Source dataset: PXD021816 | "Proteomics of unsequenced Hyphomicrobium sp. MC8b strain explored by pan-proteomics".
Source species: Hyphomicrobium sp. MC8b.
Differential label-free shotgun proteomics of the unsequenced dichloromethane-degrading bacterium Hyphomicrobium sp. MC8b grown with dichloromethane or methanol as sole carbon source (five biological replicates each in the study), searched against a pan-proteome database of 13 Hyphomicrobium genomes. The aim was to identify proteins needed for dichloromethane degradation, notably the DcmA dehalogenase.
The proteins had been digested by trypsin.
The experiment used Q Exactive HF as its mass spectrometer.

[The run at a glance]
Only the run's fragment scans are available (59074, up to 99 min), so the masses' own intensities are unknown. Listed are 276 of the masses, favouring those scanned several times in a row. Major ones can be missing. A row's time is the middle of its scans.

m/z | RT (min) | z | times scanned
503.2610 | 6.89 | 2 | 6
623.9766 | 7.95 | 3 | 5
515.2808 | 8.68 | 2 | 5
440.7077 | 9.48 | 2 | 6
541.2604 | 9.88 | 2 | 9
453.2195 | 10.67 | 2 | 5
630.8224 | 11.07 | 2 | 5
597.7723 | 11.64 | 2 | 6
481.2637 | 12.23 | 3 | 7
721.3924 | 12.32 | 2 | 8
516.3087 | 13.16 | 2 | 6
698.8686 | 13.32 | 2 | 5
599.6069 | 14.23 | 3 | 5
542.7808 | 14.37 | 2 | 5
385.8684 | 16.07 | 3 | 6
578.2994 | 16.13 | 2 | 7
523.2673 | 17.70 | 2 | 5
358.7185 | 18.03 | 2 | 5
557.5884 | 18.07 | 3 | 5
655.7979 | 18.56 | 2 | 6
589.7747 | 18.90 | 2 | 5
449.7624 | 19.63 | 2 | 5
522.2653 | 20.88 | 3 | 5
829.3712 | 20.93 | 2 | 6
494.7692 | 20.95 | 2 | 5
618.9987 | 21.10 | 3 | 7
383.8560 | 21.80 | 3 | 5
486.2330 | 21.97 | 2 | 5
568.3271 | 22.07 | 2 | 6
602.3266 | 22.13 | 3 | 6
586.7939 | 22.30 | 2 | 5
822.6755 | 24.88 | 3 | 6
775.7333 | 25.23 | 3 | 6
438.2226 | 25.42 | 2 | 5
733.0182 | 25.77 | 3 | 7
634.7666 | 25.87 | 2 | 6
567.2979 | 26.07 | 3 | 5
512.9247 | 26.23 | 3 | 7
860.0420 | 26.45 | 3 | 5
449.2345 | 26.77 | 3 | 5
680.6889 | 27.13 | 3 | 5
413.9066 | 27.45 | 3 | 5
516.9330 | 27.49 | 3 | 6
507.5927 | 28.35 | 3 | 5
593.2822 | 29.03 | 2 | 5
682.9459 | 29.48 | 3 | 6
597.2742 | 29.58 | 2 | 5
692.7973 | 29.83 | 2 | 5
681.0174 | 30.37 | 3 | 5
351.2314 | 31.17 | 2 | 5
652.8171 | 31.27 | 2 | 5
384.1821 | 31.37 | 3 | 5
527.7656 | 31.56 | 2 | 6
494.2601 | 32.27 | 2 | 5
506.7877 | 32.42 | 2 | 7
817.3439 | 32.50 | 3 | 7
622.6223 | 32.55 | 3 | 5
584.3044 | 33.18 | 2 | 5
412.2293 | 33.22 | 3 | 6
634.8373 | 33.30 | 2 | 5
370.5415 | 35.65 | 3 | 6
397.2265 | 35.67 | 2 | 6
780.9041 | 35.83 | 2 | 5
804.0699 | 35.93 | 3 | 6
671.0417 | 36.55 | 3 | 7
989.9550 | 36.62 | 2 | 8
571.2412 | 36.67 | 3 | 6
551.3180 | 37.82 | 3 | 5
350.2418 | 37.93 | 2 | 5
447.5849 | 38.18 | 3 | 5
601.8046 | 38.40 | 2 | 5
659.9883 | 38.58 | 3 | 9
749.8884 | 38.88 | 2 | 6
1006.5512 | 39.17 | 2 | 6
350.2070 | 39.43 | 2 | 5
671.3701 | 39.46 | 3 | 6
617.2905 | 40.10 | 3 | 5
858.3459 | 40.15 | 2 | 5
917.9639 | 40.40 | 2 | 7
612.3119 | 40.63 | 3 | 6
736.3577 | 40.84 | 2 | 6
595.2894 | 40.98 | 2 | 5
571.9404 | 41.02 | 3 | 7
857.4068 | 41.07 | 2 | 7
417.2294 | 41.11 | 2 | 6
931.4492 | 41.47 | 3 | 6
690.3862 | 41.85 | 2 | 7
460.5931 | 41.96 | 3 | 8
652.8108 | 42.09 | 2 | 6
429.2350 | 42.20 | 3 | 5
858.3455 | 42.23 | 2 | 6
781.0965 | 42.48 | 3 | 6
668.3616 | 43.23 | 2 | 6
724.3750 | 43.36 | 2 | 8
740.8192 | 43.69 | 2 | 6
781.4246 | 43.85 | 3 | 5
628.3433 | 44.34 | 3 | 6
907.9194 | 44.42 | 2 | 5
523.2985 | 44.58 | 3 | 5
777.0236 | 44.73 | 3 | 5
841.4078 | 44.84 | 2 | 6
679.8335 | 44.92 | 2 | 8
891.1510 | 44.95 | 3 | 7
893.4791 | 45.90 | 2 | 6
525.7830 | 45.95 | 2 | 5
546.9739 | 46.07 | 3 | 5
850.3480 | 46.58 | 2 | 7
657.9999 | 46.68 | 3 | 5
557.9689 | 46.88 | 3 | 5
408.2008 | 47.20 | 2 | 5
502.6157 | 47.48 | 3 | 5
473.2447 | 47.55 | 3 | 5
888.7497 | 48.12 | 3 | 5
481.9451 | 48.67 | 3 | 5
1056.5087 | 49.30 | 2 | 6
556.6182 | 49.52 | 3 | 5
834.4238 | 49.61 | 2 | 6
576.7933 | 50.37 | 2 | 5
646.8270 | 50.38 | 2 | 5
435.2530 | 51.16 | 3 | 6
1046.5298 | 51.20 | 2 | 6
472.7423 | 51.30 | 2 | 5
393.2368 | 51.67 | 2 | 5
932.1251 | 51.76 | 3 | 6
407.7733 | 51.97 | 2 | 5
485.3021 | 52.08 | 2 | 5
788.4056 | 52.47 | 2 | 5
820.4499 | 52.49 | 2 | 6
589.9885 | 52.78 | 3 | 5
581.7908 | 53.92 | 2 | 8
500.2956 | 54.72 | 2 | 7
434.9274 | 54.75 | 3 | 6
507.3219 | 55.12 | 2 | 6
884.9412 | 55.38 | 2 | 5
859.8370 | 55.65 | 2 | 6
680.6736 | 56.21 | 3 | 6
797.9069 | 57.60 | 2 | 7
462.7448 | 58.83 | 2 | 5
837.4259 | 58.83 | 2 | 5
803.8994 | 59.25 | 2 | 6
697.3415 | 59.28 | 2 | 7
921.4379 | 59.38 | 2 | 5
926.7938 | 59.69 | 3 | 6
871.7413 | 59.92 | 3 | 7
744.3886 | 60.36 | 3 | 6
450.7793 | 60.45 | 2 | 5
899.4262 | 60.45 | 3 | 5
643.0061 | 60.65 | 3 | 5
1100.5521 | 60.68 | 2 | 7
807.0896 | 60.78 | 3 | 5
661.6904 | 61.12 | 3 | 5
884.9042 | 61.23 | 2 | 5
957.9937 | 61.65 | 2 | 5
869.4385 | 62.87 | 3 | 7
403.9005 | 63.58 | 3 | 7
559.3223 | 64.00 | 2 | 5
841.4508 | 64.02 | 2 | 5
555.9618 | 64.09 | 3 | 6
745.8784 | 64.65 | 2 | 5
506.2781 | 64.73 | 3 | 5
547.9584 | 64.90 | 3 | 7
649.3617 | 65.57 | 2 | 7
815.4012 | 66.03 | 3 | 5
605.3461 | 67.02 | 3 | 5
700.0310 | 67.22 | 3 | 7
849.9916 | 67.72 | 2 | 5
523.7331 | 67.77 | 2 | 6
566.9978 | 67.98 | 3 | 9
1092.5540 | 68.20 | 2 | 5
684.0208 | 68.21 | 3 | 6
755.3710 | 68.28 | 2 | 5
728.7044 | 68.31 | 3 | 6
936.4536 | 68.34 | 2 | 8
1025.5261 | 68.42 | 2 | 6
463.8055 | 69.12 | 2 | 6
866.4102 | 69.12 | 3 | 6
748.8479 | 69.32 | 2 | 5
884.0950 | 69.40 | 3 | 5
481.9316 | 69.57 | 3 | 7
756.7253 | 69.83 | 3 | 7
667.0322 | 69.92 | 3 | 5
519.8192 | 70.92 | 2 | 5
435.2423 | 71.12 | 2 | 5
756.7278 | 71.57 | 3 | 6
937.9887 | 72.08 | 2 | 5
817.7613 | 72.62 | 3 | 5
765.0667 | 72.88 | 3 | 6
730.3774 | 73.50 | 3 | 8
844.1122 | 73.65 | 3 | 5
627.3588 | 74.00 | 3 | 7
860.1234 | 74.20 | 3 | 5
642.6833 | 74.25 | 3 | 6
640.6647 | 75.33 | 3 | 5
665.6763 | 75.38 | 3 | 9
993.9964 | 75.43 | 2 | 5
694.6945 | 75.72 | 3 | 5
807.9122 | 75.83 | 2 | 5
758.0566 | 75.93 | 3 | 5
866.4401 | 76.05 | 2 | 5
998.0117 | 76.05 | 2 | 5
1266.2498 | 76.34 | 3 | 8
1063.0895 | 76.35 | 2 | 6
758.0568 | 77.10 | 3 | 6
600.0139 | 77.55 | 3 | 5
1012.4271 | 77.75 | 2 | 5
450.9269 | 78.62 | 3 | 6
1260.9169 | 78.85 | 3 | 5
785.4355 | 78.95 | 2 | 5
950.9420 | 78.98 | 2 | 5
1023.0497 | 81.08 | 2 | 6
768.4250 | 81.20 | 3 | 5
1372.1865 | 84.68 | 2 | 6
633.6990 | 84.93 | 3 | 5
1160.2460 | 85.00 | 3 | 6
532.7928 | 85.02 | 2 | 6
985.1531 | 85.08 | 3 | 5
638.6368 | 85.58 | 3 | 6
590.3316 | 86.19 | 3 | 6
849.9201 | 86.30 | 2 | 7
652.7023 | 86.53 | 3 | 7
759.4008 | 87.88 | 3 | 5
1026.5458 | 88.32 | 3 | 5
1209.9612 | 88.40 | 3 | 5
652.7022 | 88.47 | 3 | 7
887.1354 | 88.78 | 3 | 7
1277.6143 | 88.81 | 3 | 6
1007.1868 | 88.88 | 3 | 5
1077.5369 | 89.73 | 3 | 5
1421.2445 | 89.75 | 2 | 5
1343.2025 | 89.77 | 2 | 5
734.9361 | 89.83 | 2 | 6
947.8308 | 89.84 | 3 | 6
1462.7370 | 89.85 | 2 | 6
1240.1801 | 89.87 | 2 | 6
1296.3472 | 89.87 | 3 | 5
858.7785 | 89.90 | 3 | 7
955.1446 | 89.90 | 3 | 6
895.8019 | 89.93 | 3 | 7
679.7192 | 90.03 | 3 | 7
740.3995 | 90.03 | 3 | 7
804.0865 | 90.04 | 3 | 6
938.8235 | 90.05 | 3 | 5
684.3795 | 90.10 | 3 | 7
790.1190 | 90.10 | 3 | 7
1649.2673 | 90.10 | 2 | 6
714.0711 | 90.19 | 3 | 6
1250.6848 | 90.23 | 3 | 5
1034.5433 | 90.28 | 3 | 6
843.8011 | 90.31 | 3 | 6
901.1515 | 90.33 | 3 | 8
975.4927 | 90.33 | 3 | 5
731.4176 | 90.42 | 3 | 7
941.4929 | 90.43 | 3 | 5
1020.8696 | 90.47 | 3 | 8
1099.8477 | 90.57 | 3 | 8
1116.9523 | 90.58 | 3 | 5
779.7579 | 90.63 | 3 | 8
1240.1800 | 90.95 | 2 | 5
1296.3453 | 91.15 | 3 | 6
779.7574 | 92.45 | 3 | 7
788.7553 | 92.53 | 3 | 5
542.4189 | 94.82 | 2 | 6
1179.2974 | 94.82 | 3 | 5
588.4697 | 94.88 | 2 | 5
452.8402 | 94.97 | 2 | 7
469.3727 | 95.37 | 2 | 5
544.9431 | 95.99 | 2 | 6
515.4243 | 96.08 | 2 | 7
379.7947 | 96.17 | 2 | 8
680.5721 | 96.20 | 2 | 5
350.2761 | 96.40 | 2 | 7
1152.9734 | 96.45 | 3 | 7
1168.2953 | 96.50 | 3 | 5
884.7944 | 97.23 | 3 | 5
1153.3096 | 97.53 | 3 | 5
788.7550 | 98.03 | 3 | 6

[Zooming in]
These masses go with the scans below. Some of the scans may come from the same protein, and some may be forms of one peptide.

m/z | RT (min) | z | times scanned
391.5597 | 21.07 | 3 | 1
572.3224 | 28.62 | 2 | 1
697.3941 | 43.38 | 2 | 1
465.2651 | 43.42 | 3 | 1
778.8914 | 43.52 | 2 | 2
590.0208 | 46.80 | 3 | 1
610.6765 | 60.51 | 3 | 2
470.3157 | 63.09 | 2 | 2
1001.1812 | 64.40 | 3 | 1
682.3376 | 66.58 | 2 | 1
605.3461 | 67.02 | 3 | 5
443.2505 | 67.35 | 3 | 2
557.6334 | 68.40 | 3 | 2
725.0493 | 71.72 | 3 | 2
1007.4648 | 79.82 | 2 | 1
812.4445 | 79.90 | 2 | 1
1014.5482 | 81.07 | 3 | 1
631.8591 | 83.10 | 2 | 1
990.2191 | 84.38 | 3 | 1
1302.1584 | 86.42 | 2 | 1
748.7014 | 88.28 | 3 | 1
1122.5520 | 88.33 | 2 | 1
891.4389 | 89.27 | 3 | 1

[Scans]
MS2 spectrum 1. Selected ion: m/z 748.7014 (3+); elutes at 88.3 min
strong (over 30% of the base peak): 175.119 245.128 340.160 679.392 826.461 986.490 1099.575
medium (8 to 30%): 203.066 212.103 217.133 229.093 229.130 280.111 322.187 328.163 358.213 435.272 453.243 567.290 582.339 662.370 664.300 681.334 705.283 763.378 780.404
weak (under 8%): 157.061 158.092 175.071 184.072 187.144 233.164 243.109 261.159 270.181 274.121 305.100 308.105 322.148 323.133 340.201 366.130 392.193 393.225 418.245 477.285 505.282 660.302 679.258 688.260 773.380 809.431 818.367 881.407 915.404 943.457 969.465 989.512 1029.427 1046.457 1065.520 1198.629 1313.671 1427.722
Leading candidate: unidentified

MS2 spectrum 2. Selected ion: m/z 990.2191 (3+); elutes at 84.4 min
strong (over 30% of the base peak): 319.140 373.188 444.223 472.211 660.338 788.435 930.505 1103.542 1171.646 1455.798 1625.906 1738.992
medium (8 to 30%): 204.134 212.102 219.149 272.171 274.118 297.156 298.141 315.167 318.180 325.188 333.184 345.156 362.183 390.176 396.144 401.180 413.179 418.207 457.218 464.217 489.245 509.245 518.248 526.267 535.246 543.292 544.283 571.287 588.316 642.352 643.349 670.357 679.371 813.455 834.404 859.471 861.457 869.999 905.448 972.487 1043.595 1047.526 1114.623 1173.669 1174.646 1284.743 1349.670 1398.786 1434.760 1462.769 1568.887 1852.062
Leading candidate: GNFVAVVSNGTAILGLGNLGALAAKPVMEGK (confident, 98%)
Protein: Allosteric NADP-dependent malic enzyme (SAMN04488557_3471, A0A1I7NTR5, Hyphomicrobium facile)
Identified fragments: 204.134: y2, 464.217: y4, 660.338: y6, 788.435: y7, 859.471: y8, 930.505: y9, 1043.595: y10, 1114.623: y11, 1171.646: y12, 1284.743: y13, 1398.786: y14, 1455.798: y15, 1568.887: y16, 1625.906: y17, 813.455: y17++, 1738.992: y18, 869.999: y18++, 1852.062: y19, 319.140: b3, 418.207: b4, 489.245: b5, 588.316: b6, 315.167: y3-H2O, 401.180: b4-NH3, 472.211: b5-NH3, 571.287: b6-NH3, 670.357: b7-NH3, 318.180: int(FVA)

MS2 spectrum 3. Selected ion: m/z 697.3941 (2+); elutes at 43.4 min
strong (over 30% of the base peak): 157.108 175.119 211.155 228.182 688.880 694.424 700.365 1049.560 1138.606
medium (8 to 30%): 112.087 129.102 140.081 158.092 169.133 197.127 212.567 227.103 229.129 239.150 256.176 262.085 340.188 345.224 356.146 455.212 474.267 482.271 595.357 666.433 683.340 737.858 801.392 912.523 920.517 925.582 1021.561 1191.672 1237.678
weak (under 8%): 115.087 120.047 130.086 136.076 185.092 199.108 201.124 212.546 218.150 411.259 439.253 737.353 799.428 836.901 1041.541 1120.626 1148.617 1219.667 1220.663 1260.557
Leading candidate: RVPELVPEEVAR (confident, 99%)
Identified fragments: 175.119: y1, 345.224: y3, 474.267: y4, 700.365: y6, 799.428: y7, 912.523: y8, 1138.606: y10, 1237.678: y11, 256.176: b2, 482.271: b4, 595.357: b5, 694.424: b6, 920.517: b8, 1049.560: b9, 1219.667: b11, 157.108: y1-H2O, 158.092: y1-NH3, 229.129: y2-NH3, 683.340: y6-NH3, 1220.663: y11-NH3, 239.150: b2-NH3, 228.182: a2, 666.433: a6, 1021.561: a9, 1191.672: a11, 688.880: prec-NH3++, 169.133: int(VP-CO), 197.127: int(VP), 199.108: int(PE-CO), 227.103: int(PE), 340.188: int(PEL), 356.146: int(PEE), 439.253: int(VPEL), 455.212: int(VPEE), 112.087: immonium R-NH3

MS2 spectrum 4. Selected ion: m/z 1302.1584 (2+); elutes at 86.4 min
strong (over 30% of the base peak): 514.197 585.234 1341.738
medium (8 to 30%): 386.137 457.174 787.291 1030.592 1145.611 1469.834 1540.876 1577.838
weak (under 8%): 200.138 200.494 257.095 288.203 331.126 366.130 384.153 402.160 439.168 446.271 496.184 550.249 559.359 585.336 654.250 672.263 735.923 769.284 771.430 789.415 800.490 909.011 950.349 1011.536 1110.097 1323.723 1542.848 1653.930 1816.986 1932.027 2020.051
Leading candidate: C[Pyro-carbamidomethyl]LEAGASDYLAKPVDTEQLISALR (possible, 50%) / C[Pyro-carbamidomethyl]LEAGASDYLAKPVDTEQLLSALR (unlikely, 20%)
Protein: histidine kinase (SAMN04488557_1675, A0A1I7NDD5, Hyphomicrobium facile), if the peptide is right
Identified fragments (best match): 288.203: y2, 446.271: y4, 559.359: y5, 800.490: y7, 1030.592: y9, 1145.611: y10, 1341.738: y12, 1469.834: y13, 1540.876: y14, 1653.930: y15, 1816.986: y16, 909.011: y16++, 1932.027: y17, 257.095: b2, 386.137: b3, 457.174: b4, 514.197: b5, 585.234: b6, 672.263: b7, 787.291: b8, 950.349: b9, 1323.723: y12-H2O, 439.168: b4-H2O, 496.184: b5-H2O, 654.250: b7-H2O, 769.284: b8-H2O, 200.138: int(AK), 331.126: int(GASD), 366.130: int(SDY)

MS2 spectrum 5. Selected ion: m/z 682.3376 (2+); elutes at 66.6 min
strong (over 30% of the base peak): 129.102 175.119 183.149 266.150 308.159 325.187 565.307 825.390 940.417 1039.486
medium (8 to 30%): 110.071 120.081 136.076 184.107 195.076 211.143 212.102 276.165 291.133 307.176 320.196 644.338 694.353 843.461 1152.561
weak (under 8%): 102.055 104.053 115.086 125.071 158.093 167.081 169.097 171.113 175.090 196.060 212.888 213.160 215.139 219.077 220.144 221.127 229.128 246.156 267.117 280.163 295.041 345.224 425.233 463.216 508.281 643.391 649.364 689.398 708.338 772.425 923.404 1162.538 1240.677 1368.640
Leading candidate: NPIVDMEGYVAR (confident, 99%)
Protein: Allosteric NADP-dependent malic enzyme (SAMN04488557_3471, A0A1I7NTR5, Hyphomicrobium facile)
Identified fragments: 175.119: y1, 246.156: y2, 345.224: y3, 565.307: y5, 694.353: y6, 825.390: y7, 940.417: y8, 1039.486: y9, 1152.561: y10, 212.102: b2, 325.187: b3, 158.093: y1-NH3, 229.128: y2-NH3, 195.076: b2-NH3, 307.176: b3-H2O, 308.159: b3-NH3, 184.107: a2, 171.113: int(VA), 183.149: int(PI-CO), 211.143: int(PI), 213.160: int(IV), 102.055: immonium E, 104.053: immonium M, 136.076: immonium Y

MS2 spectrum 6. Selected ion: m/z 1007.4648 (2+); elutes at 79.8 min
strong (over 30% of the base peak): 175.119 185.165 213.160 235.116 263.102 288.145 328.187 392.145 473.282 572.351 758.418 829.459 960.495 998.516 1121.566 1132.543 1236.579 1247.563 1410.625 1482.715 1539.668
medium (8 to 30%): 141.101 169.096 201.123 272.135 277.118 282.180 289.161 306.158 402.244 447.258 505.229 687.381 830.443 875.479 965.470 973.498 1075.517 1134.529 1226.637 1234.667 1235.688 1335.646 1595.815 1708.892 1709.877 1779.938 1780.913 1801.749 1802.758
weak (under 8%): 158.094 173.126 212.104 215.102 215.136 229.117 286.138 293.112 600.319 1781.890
Leading candidate: LVDFEYDGDMAADVALNR (confident, 99%)
Protein: Allosteric NADP-dependent malic enzyme (SAMN04488557_3471, A0A1I7NTR5, Hyphomicrobium facile)
Identified fragments: 175.119: y1, 289.161: y2, 402.244: y3, 473.282: y4, 572.351: y5, 687.381: y6, 758.418: y7, 829.459: y8, 960.495: y9, 1075.517: y10, 1132.543: y11, 1247.563: y12, 1410.625: y13, 1539.668: y14, 1801.749: y16, 213.160: b2, 328.187: b3, 158.094: y1-NH3, 272.135: y2-NH3, 185.165: a2, 215.102: int(VD), 263.102: int(DF), 277.118: int(FE), 286.138: int(ADV), 293.112: int(EY), 392.145: int(DFE), 1802.758: y16 M+1

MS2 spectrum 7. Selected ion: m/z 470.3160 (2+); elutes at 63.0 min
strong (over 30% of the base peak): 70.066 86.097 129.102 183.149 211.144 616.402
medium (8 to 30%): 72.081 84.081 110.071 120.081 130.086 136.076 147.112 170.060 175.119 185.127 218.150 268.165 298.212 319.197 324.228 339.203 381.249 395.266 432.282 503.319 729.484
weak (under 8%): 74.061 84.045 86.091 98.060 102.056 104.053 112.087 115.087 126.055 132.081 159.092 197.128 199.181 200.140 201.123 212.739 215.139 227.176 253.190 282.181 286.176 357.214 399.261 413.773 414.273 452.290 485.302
Leading candidate: LPIIALTAK (confident, 99%)
Protein: histidine kinase (SAMN04488557_1675, A0A1I7NDD5, Hyphomicrobium facile)
Identified fragments: 147.112: y1, 218.150: y2, 319.197: y3, 432.282: y4, 503.319: y5, 616.402: y6, 729.484: y7, 413.773: y8++, 211.144: b2, 324.228: b3, 129.102: y1-H2O, 130.086: y1-NH3, 200.140: y2-H2O, 201.123: y2-NH3, 414.273: y4-H2O, 183.149: a2, 185.127: int(IA), 197.128: int(LT-H2O), 199.181: int(II-CO), 215.139: int(LT), 227.176: int(II), 268.165: int(ALT-H2O), 286.176: int(ALT), 298.212: int(IIA), 357.214: int(ALTA), 395.266: int(PIIA), 399.261: int(IALT), 70.066: immonium P, 74.061: immonium T, 84.081: immonium K-NH3, 86.097: immonium L/I

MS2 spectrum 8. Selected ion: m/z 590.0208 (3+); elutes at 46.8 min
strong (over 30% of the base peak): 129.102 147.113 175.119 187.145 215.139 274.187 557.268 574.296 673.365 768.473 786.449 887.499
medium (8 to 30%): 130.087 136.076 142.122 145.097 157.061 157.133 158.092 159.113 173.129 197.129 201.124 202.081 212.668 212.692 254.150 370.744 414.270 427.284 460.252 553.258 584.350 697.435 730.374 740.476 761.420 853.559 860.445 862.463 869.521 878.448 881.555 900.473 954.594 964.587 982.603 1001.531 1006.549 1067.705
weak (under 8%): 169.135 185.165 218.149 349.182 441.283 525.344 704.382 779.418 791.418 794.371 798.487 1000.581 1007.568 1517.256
Leading candidate: LKRGELALTLVNGEVR (confident, 98%)
Identified fragments: 175.119: y1, 274.187: y2, 460.252: y4, 574.296: y5, 673.365: y6, 786.449: y7, 887.499: y8, 1000.581: y9, 584.350: b5, 697.435: b6, 768.473: b7, 881.555: b8, 441.283: b8++, 982.603: b9, 158.092: y1-NH3, 557.268: y5-NH3, 964.587: b9-H2O, 740.476: a7, 853.559: a8, 187.145: int(LT-CO), 197.129: int(LT-H2O), 215.139: int(LT)

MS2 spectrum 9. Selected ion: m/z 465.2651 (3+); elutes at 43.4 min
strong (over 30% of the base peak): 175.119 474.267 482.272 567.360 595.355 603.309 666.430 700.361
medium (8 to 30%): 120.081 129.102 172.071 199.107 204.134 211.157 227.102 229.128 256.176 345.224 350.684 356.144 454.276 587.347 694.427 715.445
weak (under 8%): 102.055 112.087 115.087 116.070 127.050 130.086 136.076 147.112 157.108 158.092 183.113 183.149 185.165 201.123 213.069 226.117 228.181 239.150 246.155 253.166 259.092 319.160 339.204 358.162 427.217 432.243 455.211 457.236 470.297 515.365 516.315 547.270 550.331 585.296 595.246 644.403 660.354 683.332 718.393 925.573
The same neutral mass as scan 3, in a different charge state and at about the same time. The peaks in common include scan 3's b2, b4, b5, b6, y1, y3, y4 and y6.
Leading candidate: RVPELVPEEVAR (confident, 99%)
Identified fragments: 175.119: y1, 246.155: y2, 345.224: y3, 474.267: y4, 603.309: y5, 700.361: y6, 350.684: y6++, 256.176: b2, 482.272: b4, 595.355: b5, 694.427: b6, 157.108: y1-H2O, 158.092: y1-NH3, 229.128: y2-NH3, 457.236: y4-NH3, 585.296: y5-H2O, 683.332: y6-NH3, 239.150: b2-NH3, 120.081: b2-NH3++, 339.204: b6-NH3++, 228.181: a2, 454.276: a4, 567.360: a5, 666.430: a6, 199.107: int(PE-CO), 227.102: int(PE), 259.092: int(EE), 356.144: int(PEE), 358.162: int(EEV), 455.211: int(VPEE), 102.055: immonium E, 112.087: immonium R-NH3

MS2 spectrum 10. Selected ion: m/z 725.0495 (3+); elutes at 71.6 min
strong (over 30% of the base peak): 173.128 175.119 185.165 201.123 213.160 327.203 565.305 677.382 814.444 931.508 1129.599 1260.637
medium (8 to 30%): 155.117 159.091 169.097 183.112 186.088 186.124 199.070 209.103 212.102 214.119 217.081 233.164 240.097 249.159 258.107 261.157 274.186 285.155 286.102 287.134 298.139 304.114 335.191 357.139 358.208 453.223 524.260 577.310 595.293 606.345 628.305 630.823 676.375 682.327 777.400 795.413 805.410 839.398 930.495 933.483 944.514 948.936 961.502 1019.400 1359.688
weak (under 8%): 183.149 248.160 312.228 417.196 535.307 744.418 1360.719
Leading candidate: LSDTANVLVMPAFHAASISTK (confident, 99%)
Protein: Allosteric NADP-dependent malic enzyme (SAMN04488557_3471, A0A1I7NTR5, Hyphomicrobium facile)
Identified fragments: 248.160: y2, 335.191: y3, 535.307: y5, 606.345: y6, 677.382: y7, 961.502: y9, 1129.599: y11, 565.305: y11++, 1260.637: y12, 630.823: y12++, 201.123: b2, 417.196: b4, 1359.688: b13, 183.112: b2-H2O, 298.139: b3-H2O, 173.128: a2, 285.155: int(ANV), 286.102: int(SDT-H2O), 287.134: int(TAN), 304.114: int(SDT), 312.228: int(VLV), 327.203: int(NVL), 453.223: int(PAFH), 524.260: int(PAFHA), 595.293: int(PAFHAA)

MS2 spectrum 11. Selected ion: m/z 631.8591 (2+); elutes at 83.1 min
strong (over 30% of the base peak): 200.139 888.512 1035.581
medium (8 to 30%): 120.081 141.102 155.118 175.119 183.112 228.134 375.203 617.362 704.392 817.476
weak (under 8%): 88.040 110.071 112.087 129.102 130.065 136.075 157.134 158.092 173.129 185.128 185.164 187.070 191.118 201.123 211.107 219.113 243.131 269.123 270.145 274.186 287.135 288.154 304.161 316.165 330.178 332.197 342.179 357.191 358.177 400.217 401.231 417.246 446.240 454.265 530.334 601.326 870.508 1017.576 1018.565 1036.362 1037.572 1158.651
Leading candidate: NIFALSSLLER (confident, 99%)
Protein: histidine kinase (SAMN04488557_1675, A0A1I7NDD5, Hyphomicrobium facile)
Identified fragments: 175.119: y1, 304.161: y2, 417.246: y3, 530.334: y4, 617.362: y5, 704.392: y6, 817.476: y7, 888.512: y8, 1035.581: y9, 228.134: b2, 375.203: b3, 446.240: b4, 158.092: y1-NH3, 287.135: y2-NH3, 400.217: y3-NH3, 870.508: y8-H2O, 1017.576: y9-H2O, 211.107: b2-NH3, 357.191: b3-H2O, 358.177: b3-NH3, 200.139: a2, 157.134: int(AL-CO), 173.129: int(LS-CO), 183.112: int(LS-H2O), 185.128: int(AL), 191.118: int(FA-CO), 201.123: int(LS), 219.113: int(FA), 270.145: int(LSS-H2O), 288.154: int(LSS), 332.197: int(IFA), 112.087: immonium R-NH3, 120.081: immonium F

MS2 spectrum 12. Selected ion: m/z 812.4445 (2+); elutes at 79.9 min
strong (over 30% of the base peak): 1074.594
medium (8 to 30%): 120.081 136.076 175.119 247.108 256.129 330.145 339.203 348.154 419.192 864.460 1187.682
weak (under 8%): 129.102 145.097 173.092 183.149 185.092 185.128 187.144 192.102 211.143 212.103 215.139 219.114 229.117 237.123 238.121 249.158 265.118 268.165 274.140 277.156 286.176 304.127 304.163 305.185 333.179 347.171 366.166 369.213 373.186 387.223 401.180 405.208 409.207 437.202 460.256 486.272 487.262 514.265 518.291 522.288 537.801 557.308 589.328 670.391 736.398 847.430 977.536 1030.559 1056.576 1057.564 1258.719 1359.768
Leading candidate: YTTALPLQFAITER (confident, 99%)
Protein: Transcriptional regulator, AsnC family (SAMN04488557_4156, A0A1I7NWT5, Hyphomicrobium facile)
Identified fragments: 175.119: y1, 304.163: y2, 405.208: y3, 518.291: y4, 589.328: y5, 736.398: y6, 864.460: y7, 977.536: y8, 1074.594: y9, 537.801: y9++, 1187.682: y10, 1258.719: y11, 1359.768: y12, 265.118: b2, 366.166: b3, 437.202: b4, 847.430: y7-NH3, 1056.576: y9-H2O, 1057.564: y9-NH3, 247.108: b2-H2O, 348.154: b3-H2O, 419.192: b4-H2O, 237.123: a2, 409.207: a4, 145.097: int(TA-CO), 173.092: int(TA), 183.149: int(LP-CO), 185.128: int(AL), 187.144: int(IT-CO), 211.143: int(LP), 215.139: int(IT), 219.114: int(FA), 256.129: int(TTA-H2O), 268.165: int(TAL-H2O), 274.140: int(TTA), 286.176: int(TAL), 339.203: int(PLQ), 347.171: int(QFA), 387.223: int(TTAL), 460.256: int(LQFA), 486.272: int(PLQF), 557.308: int(PLQFA), 670.391: int(PLQFAI), 120.081: immonium F, 136.076: immonium Y

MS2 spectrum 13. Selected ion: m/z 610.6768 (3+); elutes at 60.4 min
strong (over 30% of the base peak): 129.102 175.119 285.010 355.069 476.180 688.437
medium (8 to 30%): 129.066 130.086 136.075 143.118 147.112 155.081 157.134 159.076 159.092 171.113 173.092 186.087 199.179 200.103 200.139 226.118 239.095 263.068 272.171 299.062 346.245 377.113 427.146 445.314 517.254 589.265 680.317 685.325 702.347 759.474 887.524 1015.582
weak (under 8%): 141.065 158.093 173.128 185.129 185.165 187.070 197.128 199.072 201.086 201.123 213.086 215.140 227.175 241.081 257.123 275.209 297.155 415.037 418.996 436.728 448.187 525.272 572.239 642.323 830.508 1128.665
Leading candidate: M[Oxidation]DNVLIIGAGAAGSVVAKK (confident, 99%)
Identified fragments: 147.112: y1, 275.209: y2, 346.245: y3, 445.314: y4, 688.437: y7, 759.474: y8, 830.508: y9, 887.524: y10, 1015.582: y12, 1128.665: y13, 263.068: b2, 377.113: b3, 476.180: b4, 589.265: b5, 702.347: b6, 129.102: y1-H2O, 130.086: y1-NH3, 199.072: b2-CH4SO, 572.239: b5-NH3, 685.325: b6-NH3, 448.187: a4, 186.087: int(GAG), 200.103: int(AGA), 257.123: int(GAGA)

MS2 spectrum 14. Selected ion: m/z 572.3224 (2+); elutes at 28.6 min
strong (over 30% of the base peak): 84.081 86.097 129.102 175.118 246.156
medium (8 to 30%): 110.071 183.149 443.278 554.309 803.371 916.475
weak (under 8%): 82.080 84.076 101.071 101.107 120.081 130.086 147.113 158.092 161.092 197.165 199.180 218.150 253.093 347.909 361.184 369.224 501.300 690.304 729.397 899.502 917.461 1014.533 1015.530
Leading candidate: KVLLVDDDAR (confident, 99%)
Protein: histidine kinase (SAMN04488557_1675, A0A1I7NDD5, Hyphomicrobium facile)
Identified fragments: 175.118: y1, 246.156: y2, 361.184: y3, 690.304: y6, 916.475: y8, 1015.530: y9, 158.092: y1-NH3, 101.107: a1, 84.081: immonium K-NH3, 86.097: immonium L/I

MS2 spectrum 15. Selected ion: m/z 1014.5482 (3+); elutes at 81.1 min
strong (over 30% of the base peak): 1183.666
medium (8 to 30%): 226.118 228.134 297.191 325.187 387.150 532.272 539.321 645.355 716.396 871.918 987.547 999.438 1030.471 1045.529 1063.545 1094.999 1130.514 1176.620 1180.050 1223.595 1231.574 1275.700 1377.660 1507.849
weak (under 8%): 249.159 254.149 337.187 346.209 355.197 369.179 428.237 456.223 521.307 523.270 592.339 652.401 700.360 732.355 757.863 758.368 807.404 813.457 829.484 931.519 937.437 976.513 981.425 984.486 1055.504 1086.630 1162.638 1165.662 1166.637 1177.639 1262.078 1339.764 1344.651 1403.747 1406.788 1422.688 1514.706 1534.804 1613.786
Leading candidate: ALKGQDSLYSIVQMPAGVPVGTLAIGEAGAK (confident, 99%)
Protein: N5-carboxyaminoimidazole ribonucleotide mutase (purE, A0A1I7MV96, Hyphomicrobium facile)
Identified fragments: 346.209: y4, 532.272: y6, 645.355: y7, 716.396: y8, 829.484: y9, 987.547: y11, 1086.630: y12, 1183.666: y13, 592.339: y13++, 1339.764: y15, 1507.849: y17, 700.360: b7, 813.457: b8, 976.513: b9, 1063.545: b10, 1176.620: b11, 1275.700: b12, 1403.747: b13, 1534.804: b14, 1165.662: y13-H2O, 1166.637: y13-NH3, 1162.638: y24-H2O++, 1045.529: b10-H2O, 523.270: b10-H2O++, 226.118: int(PAG), 228.134: int(VQ), 254.149: int(GVP), 325.187: int(PAGV), 355.197: int(PVGT), 521.307: int(PAGVPV), 539.321: int(PVGTLA)

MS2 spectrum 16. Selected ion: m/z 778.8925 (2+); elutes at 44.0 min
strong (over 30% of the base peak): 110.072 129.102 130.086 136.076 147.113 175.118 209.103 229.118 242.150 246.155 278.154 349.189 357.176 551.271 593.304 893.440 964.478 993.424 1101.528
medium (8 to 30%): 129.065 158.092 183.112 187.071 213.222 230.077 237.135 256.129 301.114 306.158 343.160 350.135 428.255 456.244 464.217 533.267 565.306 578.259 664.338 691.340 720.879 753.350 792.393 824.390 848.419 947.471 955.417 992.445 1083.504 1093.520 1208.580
Leading candidate: GALDVHATTINDAMK (confident, 99%)
Protein: Allosteric NADP-dependent malic enzyme (SAMN04488557_3471, A0A1I7NTR5, Hyphomicrobium facile)
Identified fragments: 147.113: y1, 278.154: y2, 349.189: y3, 464.217: y4, 578.259: y5, 691.340: y6, 792.393: y7, 893.440: y8, 964.478: y9, 1101.528: y10, 551.271: y10++, 129.065: b2, 242.150: b3, 357.176: b4, 456.244: b5, 593.304: b6, 664.338: b7, 1208.580: b12, 129.102: y1-H2O, 130.086: y1-NH3, 848.419: b9-H2O, 565.306: a6, 187.071: int(DA), 209.103: int(HA), 229.118: int(LD), 230.077: int(ND), 237.135: int(VH), 301.114: int(NDA), 343.160: int(IND), 110.072: immonium H

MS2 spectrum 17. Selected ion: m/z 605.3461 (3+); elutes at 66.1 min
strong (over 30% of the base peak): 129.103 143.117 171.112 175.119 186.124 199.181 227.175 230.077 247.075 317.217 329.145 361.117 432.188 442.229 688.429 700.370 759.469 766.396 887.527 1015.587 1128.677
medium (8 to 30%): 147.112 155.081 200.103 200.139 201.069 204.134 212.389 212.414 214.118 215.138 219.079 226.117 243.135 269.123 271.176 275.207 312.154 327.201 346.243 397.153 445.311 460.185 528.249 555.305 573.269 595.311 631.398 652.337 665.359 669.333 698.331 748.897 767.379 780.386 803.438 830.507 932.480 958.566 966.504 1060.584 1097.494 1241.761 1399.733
Against scan 13, the neutral mass is about 15.99 Da lighter. Shared peaks include that scan's y3, y4, y7, y8, y9, y10, y12 and y13. Moved by the same mass: scan 13's b2 to 247.075, b3 to 361.117, b4 to 460.185, b5 to 573.269.
Leading candidate: MDNVLIIGAGAAGSVVAKK (confident, 99%)
Identified fragments: 147.112: y1, 275.207: y2, 346.243: y3, 445.311: y4, 688.429: y7, 759.469: y8, 830.507: y9, 887.527: y10, 958.566: y11, 1015.587: y12, 1128.677: y13, 1241.761: y14, 247.075: b2, 361.117: b3, 460.185: b4, 573.269: b5, 129.103: y1-H2O, 966.504: b10-H2O, 219.079: a2, 432.188: a4, 200.103: int(AGA), 327.201: int(NVL), 329.145: int(DNV), 442.229: int(DNVL)

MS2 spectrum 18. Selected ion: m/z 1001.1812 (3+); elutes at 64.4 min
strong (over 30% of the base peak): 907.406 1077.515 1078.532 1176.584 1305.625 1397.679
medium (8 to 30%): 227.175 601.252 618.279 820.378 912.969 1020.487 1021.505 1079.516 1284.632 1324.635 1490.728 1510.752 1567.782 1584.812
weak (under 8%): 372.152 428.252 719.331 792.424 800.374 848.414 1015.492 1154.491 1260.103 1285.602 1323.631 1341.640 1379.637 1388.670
Leading candidate: ILQQDC[Carbamidomethyl]TRPVADIGKEVGLSTTPC[Carbamidomethyl]WR picked at isotope +1 (probable, 90%)
Protein: Transcriptional regulator, AsnC family (SAMN04488557_4156, A0A1I7NWT5, Hyphomicrobium facile)
Identified fragments: 618.279: y4, 719.331: y5, 820.378: y6, 907.406: y7, 1020.487: y8, 1077.515: y9, 1176.584: y10, 1305.625: y11, 1490.728: y13, 1323.631: y23++, 227.175: b2, 1015.492: b8, 1397.679: b12, 1510.752: b13, 1567.782: b14, 912.969: b16++, 601.252: y4-NH3, 372.152: int(QQD), 428.252: int(IGKE)

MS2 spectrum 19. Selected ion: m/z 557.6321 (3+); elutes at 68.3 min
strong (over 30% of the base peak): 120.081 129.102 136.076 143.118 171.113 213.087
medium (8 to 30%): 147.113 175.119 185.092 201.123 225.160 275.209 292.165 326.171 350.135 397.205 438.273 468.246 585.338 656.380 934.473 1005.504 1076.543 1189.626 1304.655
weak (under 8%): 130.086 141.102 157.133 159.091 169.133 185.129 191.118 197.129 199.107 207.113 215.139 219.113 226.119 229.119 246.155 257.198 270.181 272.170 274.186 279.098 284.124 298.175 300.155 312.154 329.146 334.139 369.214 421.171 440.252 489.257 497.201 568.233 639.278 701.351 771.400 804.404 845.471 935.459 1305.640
Leading candidate: VAVPDIAAYDAFYKK (confident, 99%)
Protein: Transcriptional regulator, AsnC family (SAMN04488557_4156, A0A1I7NWT5, Hyphomicrobium facile)
Identified fragments: 147.113: y1, 275.209: y2, 438.273: y3, 585.338: y4, 656.380: y5, 771.400: y6, 934.473: y7, 1005.504: y8, 1076.543: y9, 1189.626: y10, 1304.655: y11, 701.351: y12++, 171.113: b2, 270.181: b3, 129.102: y1-H2O, 130.086: y1-NH3, 257.198: y2-H2O, 143.118: a2, 157.133: int(IA-CO), 169.133: int(VP-CO), 185.092: int(PD-CO), 185.129: int(IA), 191.118: int(AF-CO), 197.129: int(VP), 201.123: int(DI-CO), 213.087: int(PD), 219.113: int(AF), 229.119: int(DI), 279.098: int(YD), 292.165: int(YK), 300.155: int(DIA), 312.154: int(VPD), 326.171: int(PDI), 334.139: int(DAF), 350.135: int(AYD), 397.205: int(PDIA), 421.171: int(AAYD), 468.246: int(PDIAA), 497.201: int(YDAF), 120.081: immonium F, 136.076: immonium Y

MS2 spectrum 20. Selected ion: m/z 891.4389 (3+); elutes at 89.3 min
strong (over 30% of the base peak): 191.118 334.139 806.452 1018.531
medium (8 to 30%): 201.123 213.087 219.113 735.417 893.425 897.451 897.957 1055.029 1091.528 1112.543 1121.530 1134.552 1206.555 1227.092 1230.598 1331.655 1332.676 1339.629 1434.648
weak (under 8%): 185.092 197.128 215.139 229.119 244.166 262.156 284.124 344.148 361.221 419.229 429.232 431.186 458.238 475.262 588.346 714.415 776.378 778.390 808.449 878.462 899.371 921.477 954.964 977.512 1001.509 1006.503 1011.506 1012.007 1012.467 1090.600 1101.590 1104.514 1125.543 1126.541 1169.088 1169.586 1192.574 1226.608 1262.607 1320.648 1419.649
Leading candidate: FADLDSIDLLIDTADPEAFINSVR with a sodium ion in place of a proton (+21.982 Da); the site is not settled (possible, 40%)
Protein: Allosteric NADP-dependent malic enzyme (SAMN04488557_3471, A0A1I7NTR5, Hyphomicrobium facile), if the peptide is right
Identified fragments: 361.221: y3, 475.262: y4, 588.346: y5, 735.417: y6, 806.452: y7, 219.113: b2, 334.139: b3, 899.371: b8, 1012.467: b9, 1125.543: b10, 458.238: y4-NH3, 878.462: y16-H2O++, 191.118: a2, 284.124: int(ADP), 429.232: int(SIDL), 1126.541: b10 M+1

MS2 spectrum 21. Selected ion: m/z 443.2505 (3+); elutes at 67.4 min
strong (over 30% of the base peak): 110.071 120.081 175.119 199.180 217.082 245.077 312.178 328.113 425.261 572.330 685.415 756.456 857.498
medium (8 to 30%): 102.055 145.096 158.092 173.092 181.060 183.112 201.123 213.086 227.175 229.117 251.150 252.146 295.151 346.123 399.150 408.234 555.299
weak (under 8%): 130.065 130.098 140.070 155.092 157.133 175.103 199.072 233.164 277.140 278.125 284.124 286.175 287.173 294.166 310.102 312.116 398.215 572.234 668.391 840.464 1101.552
Leading candidate: LLDETALFLHR (confident, 99%)
Protein: histidine kinase (SAMN04488557_1675, A0A1I7NDD5, Hyphomicrobium facile)
Identified fragments: 175.119: y1, 312.178: y2, 425.261: y3, 572.330: y4, 685.415: y5, 756.456: y6, 857.498: y7, 227.175: b2, 158.092: y1-NH3, 294.166: y2-H2O, 295.151: y2-NH3, 408.234: y3-NH3, 555.299: y4-NH3, 668.391: y5-NH3, 840.464: y7-NH3, 199.180: a2, 145.096: int(TA-CO), 173.092: int(TA), 201.123: int(LD-CO), 217.082: int(DE-CO), 229.117: int(LD), 245.077: int(DE), 251.150: int(LH), 286.175: int(TAL), 328.113: int(DET-H2O), 346.123: int(DET), 102.055: immonium E, 110.071: immonium H, 120.081: immonium F

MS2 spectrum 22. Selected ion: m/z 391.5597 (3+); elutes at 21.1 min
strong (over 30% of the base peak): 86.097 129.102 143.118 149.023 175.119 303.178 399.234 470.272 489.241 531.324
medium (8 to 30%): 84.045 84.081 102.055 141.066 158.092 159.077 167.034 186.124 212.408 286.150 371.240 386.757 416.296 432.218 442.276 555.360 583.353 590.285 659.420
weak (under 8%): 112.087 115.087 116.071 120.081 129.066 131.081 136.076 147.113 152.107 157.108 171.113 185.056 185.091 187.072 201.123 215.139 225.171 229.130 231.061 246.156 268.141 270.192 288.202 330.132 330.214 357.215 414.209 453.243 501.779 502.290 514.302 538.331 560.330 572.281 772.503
Leading candidate: unknown
Part of the spectrum fits: RLEALTGEGAR/3 at m/z 391.55, with 175.119: y1, 246.156: y2, 270.192: b2, 303.178: y3, 399.234: b3, 432.218: y4, 470.272: b4, 489.241: y5, 583.353: b5, 590.285: y6

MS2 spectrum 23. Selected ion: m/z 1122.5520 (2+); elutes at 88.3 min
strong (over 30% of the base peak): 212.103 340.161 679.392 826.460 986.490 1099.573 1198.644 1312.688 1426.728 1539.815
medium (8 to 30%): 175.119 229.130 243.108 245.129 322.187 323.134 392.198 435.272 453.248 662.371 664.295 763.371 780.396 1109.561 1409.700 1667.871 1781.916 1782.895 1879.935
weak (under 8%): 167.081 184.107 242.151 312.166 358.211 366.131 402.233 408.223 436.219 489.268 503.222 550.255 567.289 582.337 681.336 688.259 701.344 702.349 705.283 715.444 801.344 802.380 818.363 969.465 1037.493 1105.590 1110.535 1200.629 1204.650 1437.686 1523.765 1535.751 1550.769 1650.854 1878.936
Leading candidate: SDYPNQVNNVLC[Propionamide]FPFIFR (likely, 65%)
Protein: Allosteric NADP-dependent malic enzyme (SAMN04488557_3471, A0A1I7NTR5, Hyphomicrobium facile), if the peptide is right
Identified fragments: 175.119: y1, 322.187: y2, 435.272: y3, 582.337: y4, 679.392: y5, 826.460: y6, 1539.815: y12, 1667.871: y13, 1781.916: y14, 366.131: b3, 705.283: b6, 662.371: y5-NH3, 1650.854: y13-NH3, 688.259: b6-NH3, 340.161: int(PNQ), 358.211: int(PFI), 392.198: int(FPF), 503.222: int(YPNQ)

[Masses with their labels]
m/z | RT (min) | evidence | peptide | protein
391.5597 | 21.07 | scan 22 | unknown | -
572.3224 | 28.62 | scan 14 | KVLLVDDDAR | histidine kinase (A0A1I7NDD5)
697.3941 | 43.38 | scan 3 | RVPELVPEEVAR | -
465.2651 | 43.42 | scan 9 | RVPELVPEEVAR | -
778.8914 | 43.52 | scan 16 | GALDVHATTINDAMK | Allosteric NADP-dependent malic enzyme (A0A1I7NTR5)
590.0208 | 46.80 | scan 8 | LKRGELALTLVNGEVR | -
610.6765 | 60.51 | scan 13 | M[Oxidation]DNVLIIGAGAAGSVVAKK | -
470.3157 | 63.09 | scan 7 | LPIIALTAK | histidine kinase (A0A1I7NDD5)
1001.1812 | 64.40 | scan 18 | ILQQDC[Carbamidomethyl]TRPVADIGKEVGLSTTPC[Carbamidomethyl]WR picked at isotope +1 | Transcriptional regulator, AsnC family (A0A1I7NWT5)
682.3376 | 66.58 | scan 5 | NPIVDMEGYVAR | Allosteric NADP-dependent malic enzyme (A0A1I7NTR5)
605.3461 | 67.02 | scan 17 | MDNVLIIGAGAAGSVVAKK | -
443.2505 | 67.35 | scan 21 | LLDETALFLHR | histidine kinase (A0A1I7NDD5)
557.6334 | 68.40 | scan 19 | VAVPDIAAYDAFYKK | Transcriptional regulator, AsnC family (A0A1I7NWT5)
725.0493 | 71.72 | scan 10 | LSDTANVLVMPAFHAASISTK | Allosteric NADP-dependent malic enzyme (A0A1I7NTR5)
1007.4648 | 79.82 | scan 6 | LVDFEYDGDMAADVALNR | Allosteric NADP-dependent malic enzyme (A0A1I7NTR5)
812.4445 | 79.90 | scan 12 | YTTALPLQFAITER | Transcriptional regulator, AsnC family (A0A1I7NWT5)
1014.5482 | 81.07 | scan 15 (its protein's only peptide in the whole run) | ALKGQDSLYSIVQMPAGVPVGTLAIGEAGAK | purE (rests on one peptide)
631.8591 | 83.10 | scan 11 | NIFALSSLLER | histidine kinase (A0A1I7NDD5)
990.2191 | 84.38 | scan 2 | GNFVAVVSNGTAILGLGNLGALAAKPVMEGK | Allosteric NADP-dependent malic enzyme (A0A1I7NTR5)
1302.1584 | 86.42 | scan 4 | C[Pyro-carbamidomethyl]LEAGASDYLAKPVDTEQLISALR (uncertain) | histidine kinase (A0A1I7NDD5), if the peptide is right
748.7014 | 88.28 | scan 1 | unknown | -
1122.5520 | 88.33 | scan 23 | SDYPNQVNNVLC[Propionamide]FPFIFR (uncertain) | Allosteric NADP-dependent malic enzyme (A0A1I7NTR5), if the peptide is right
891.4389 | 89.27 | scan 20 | FADLDSIDLLIDTADPEAFINSVR plus a sodium ion in place of a proton (+21.982 Da), site not determined (only a guess) | Allosteric NADP-dependent malic enzyme (A0A1I7NTR5), if the peptide is right

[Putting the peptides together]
- Scans 2, 5, 6, 10 and 16: 5 peptides of Allosteric NADP-dependent malic enzyme (SAMN04488557_3471, A0A1I7NTR5, Hyphomicrobium facile). These scans cover residues 82-112, 347-361, 425-436, 673-690 and 701-721 of its 769 residues. Scans 20 and 23 may belong here too.
- Scans 7, 11, 14 and 21: 4 peptides of histidine kinase (SAMN04488557_1675, A0A1I7NDD5, Hyphomicrobium facile). These scans cover residues 1743-1753, 1780-1800 and 1853-1861 of its 1898 residues. Scan 4 may belong here too.
- Scans 12, 18 and 19: 3 peptides of Transcriptional regulator, AsnC family (SAMN04488557_4156, A0A1I7NWT5, Hyphomicrobium facile). These scans cover residues 12-37, 109-123 and 144-157 of its 166 residues.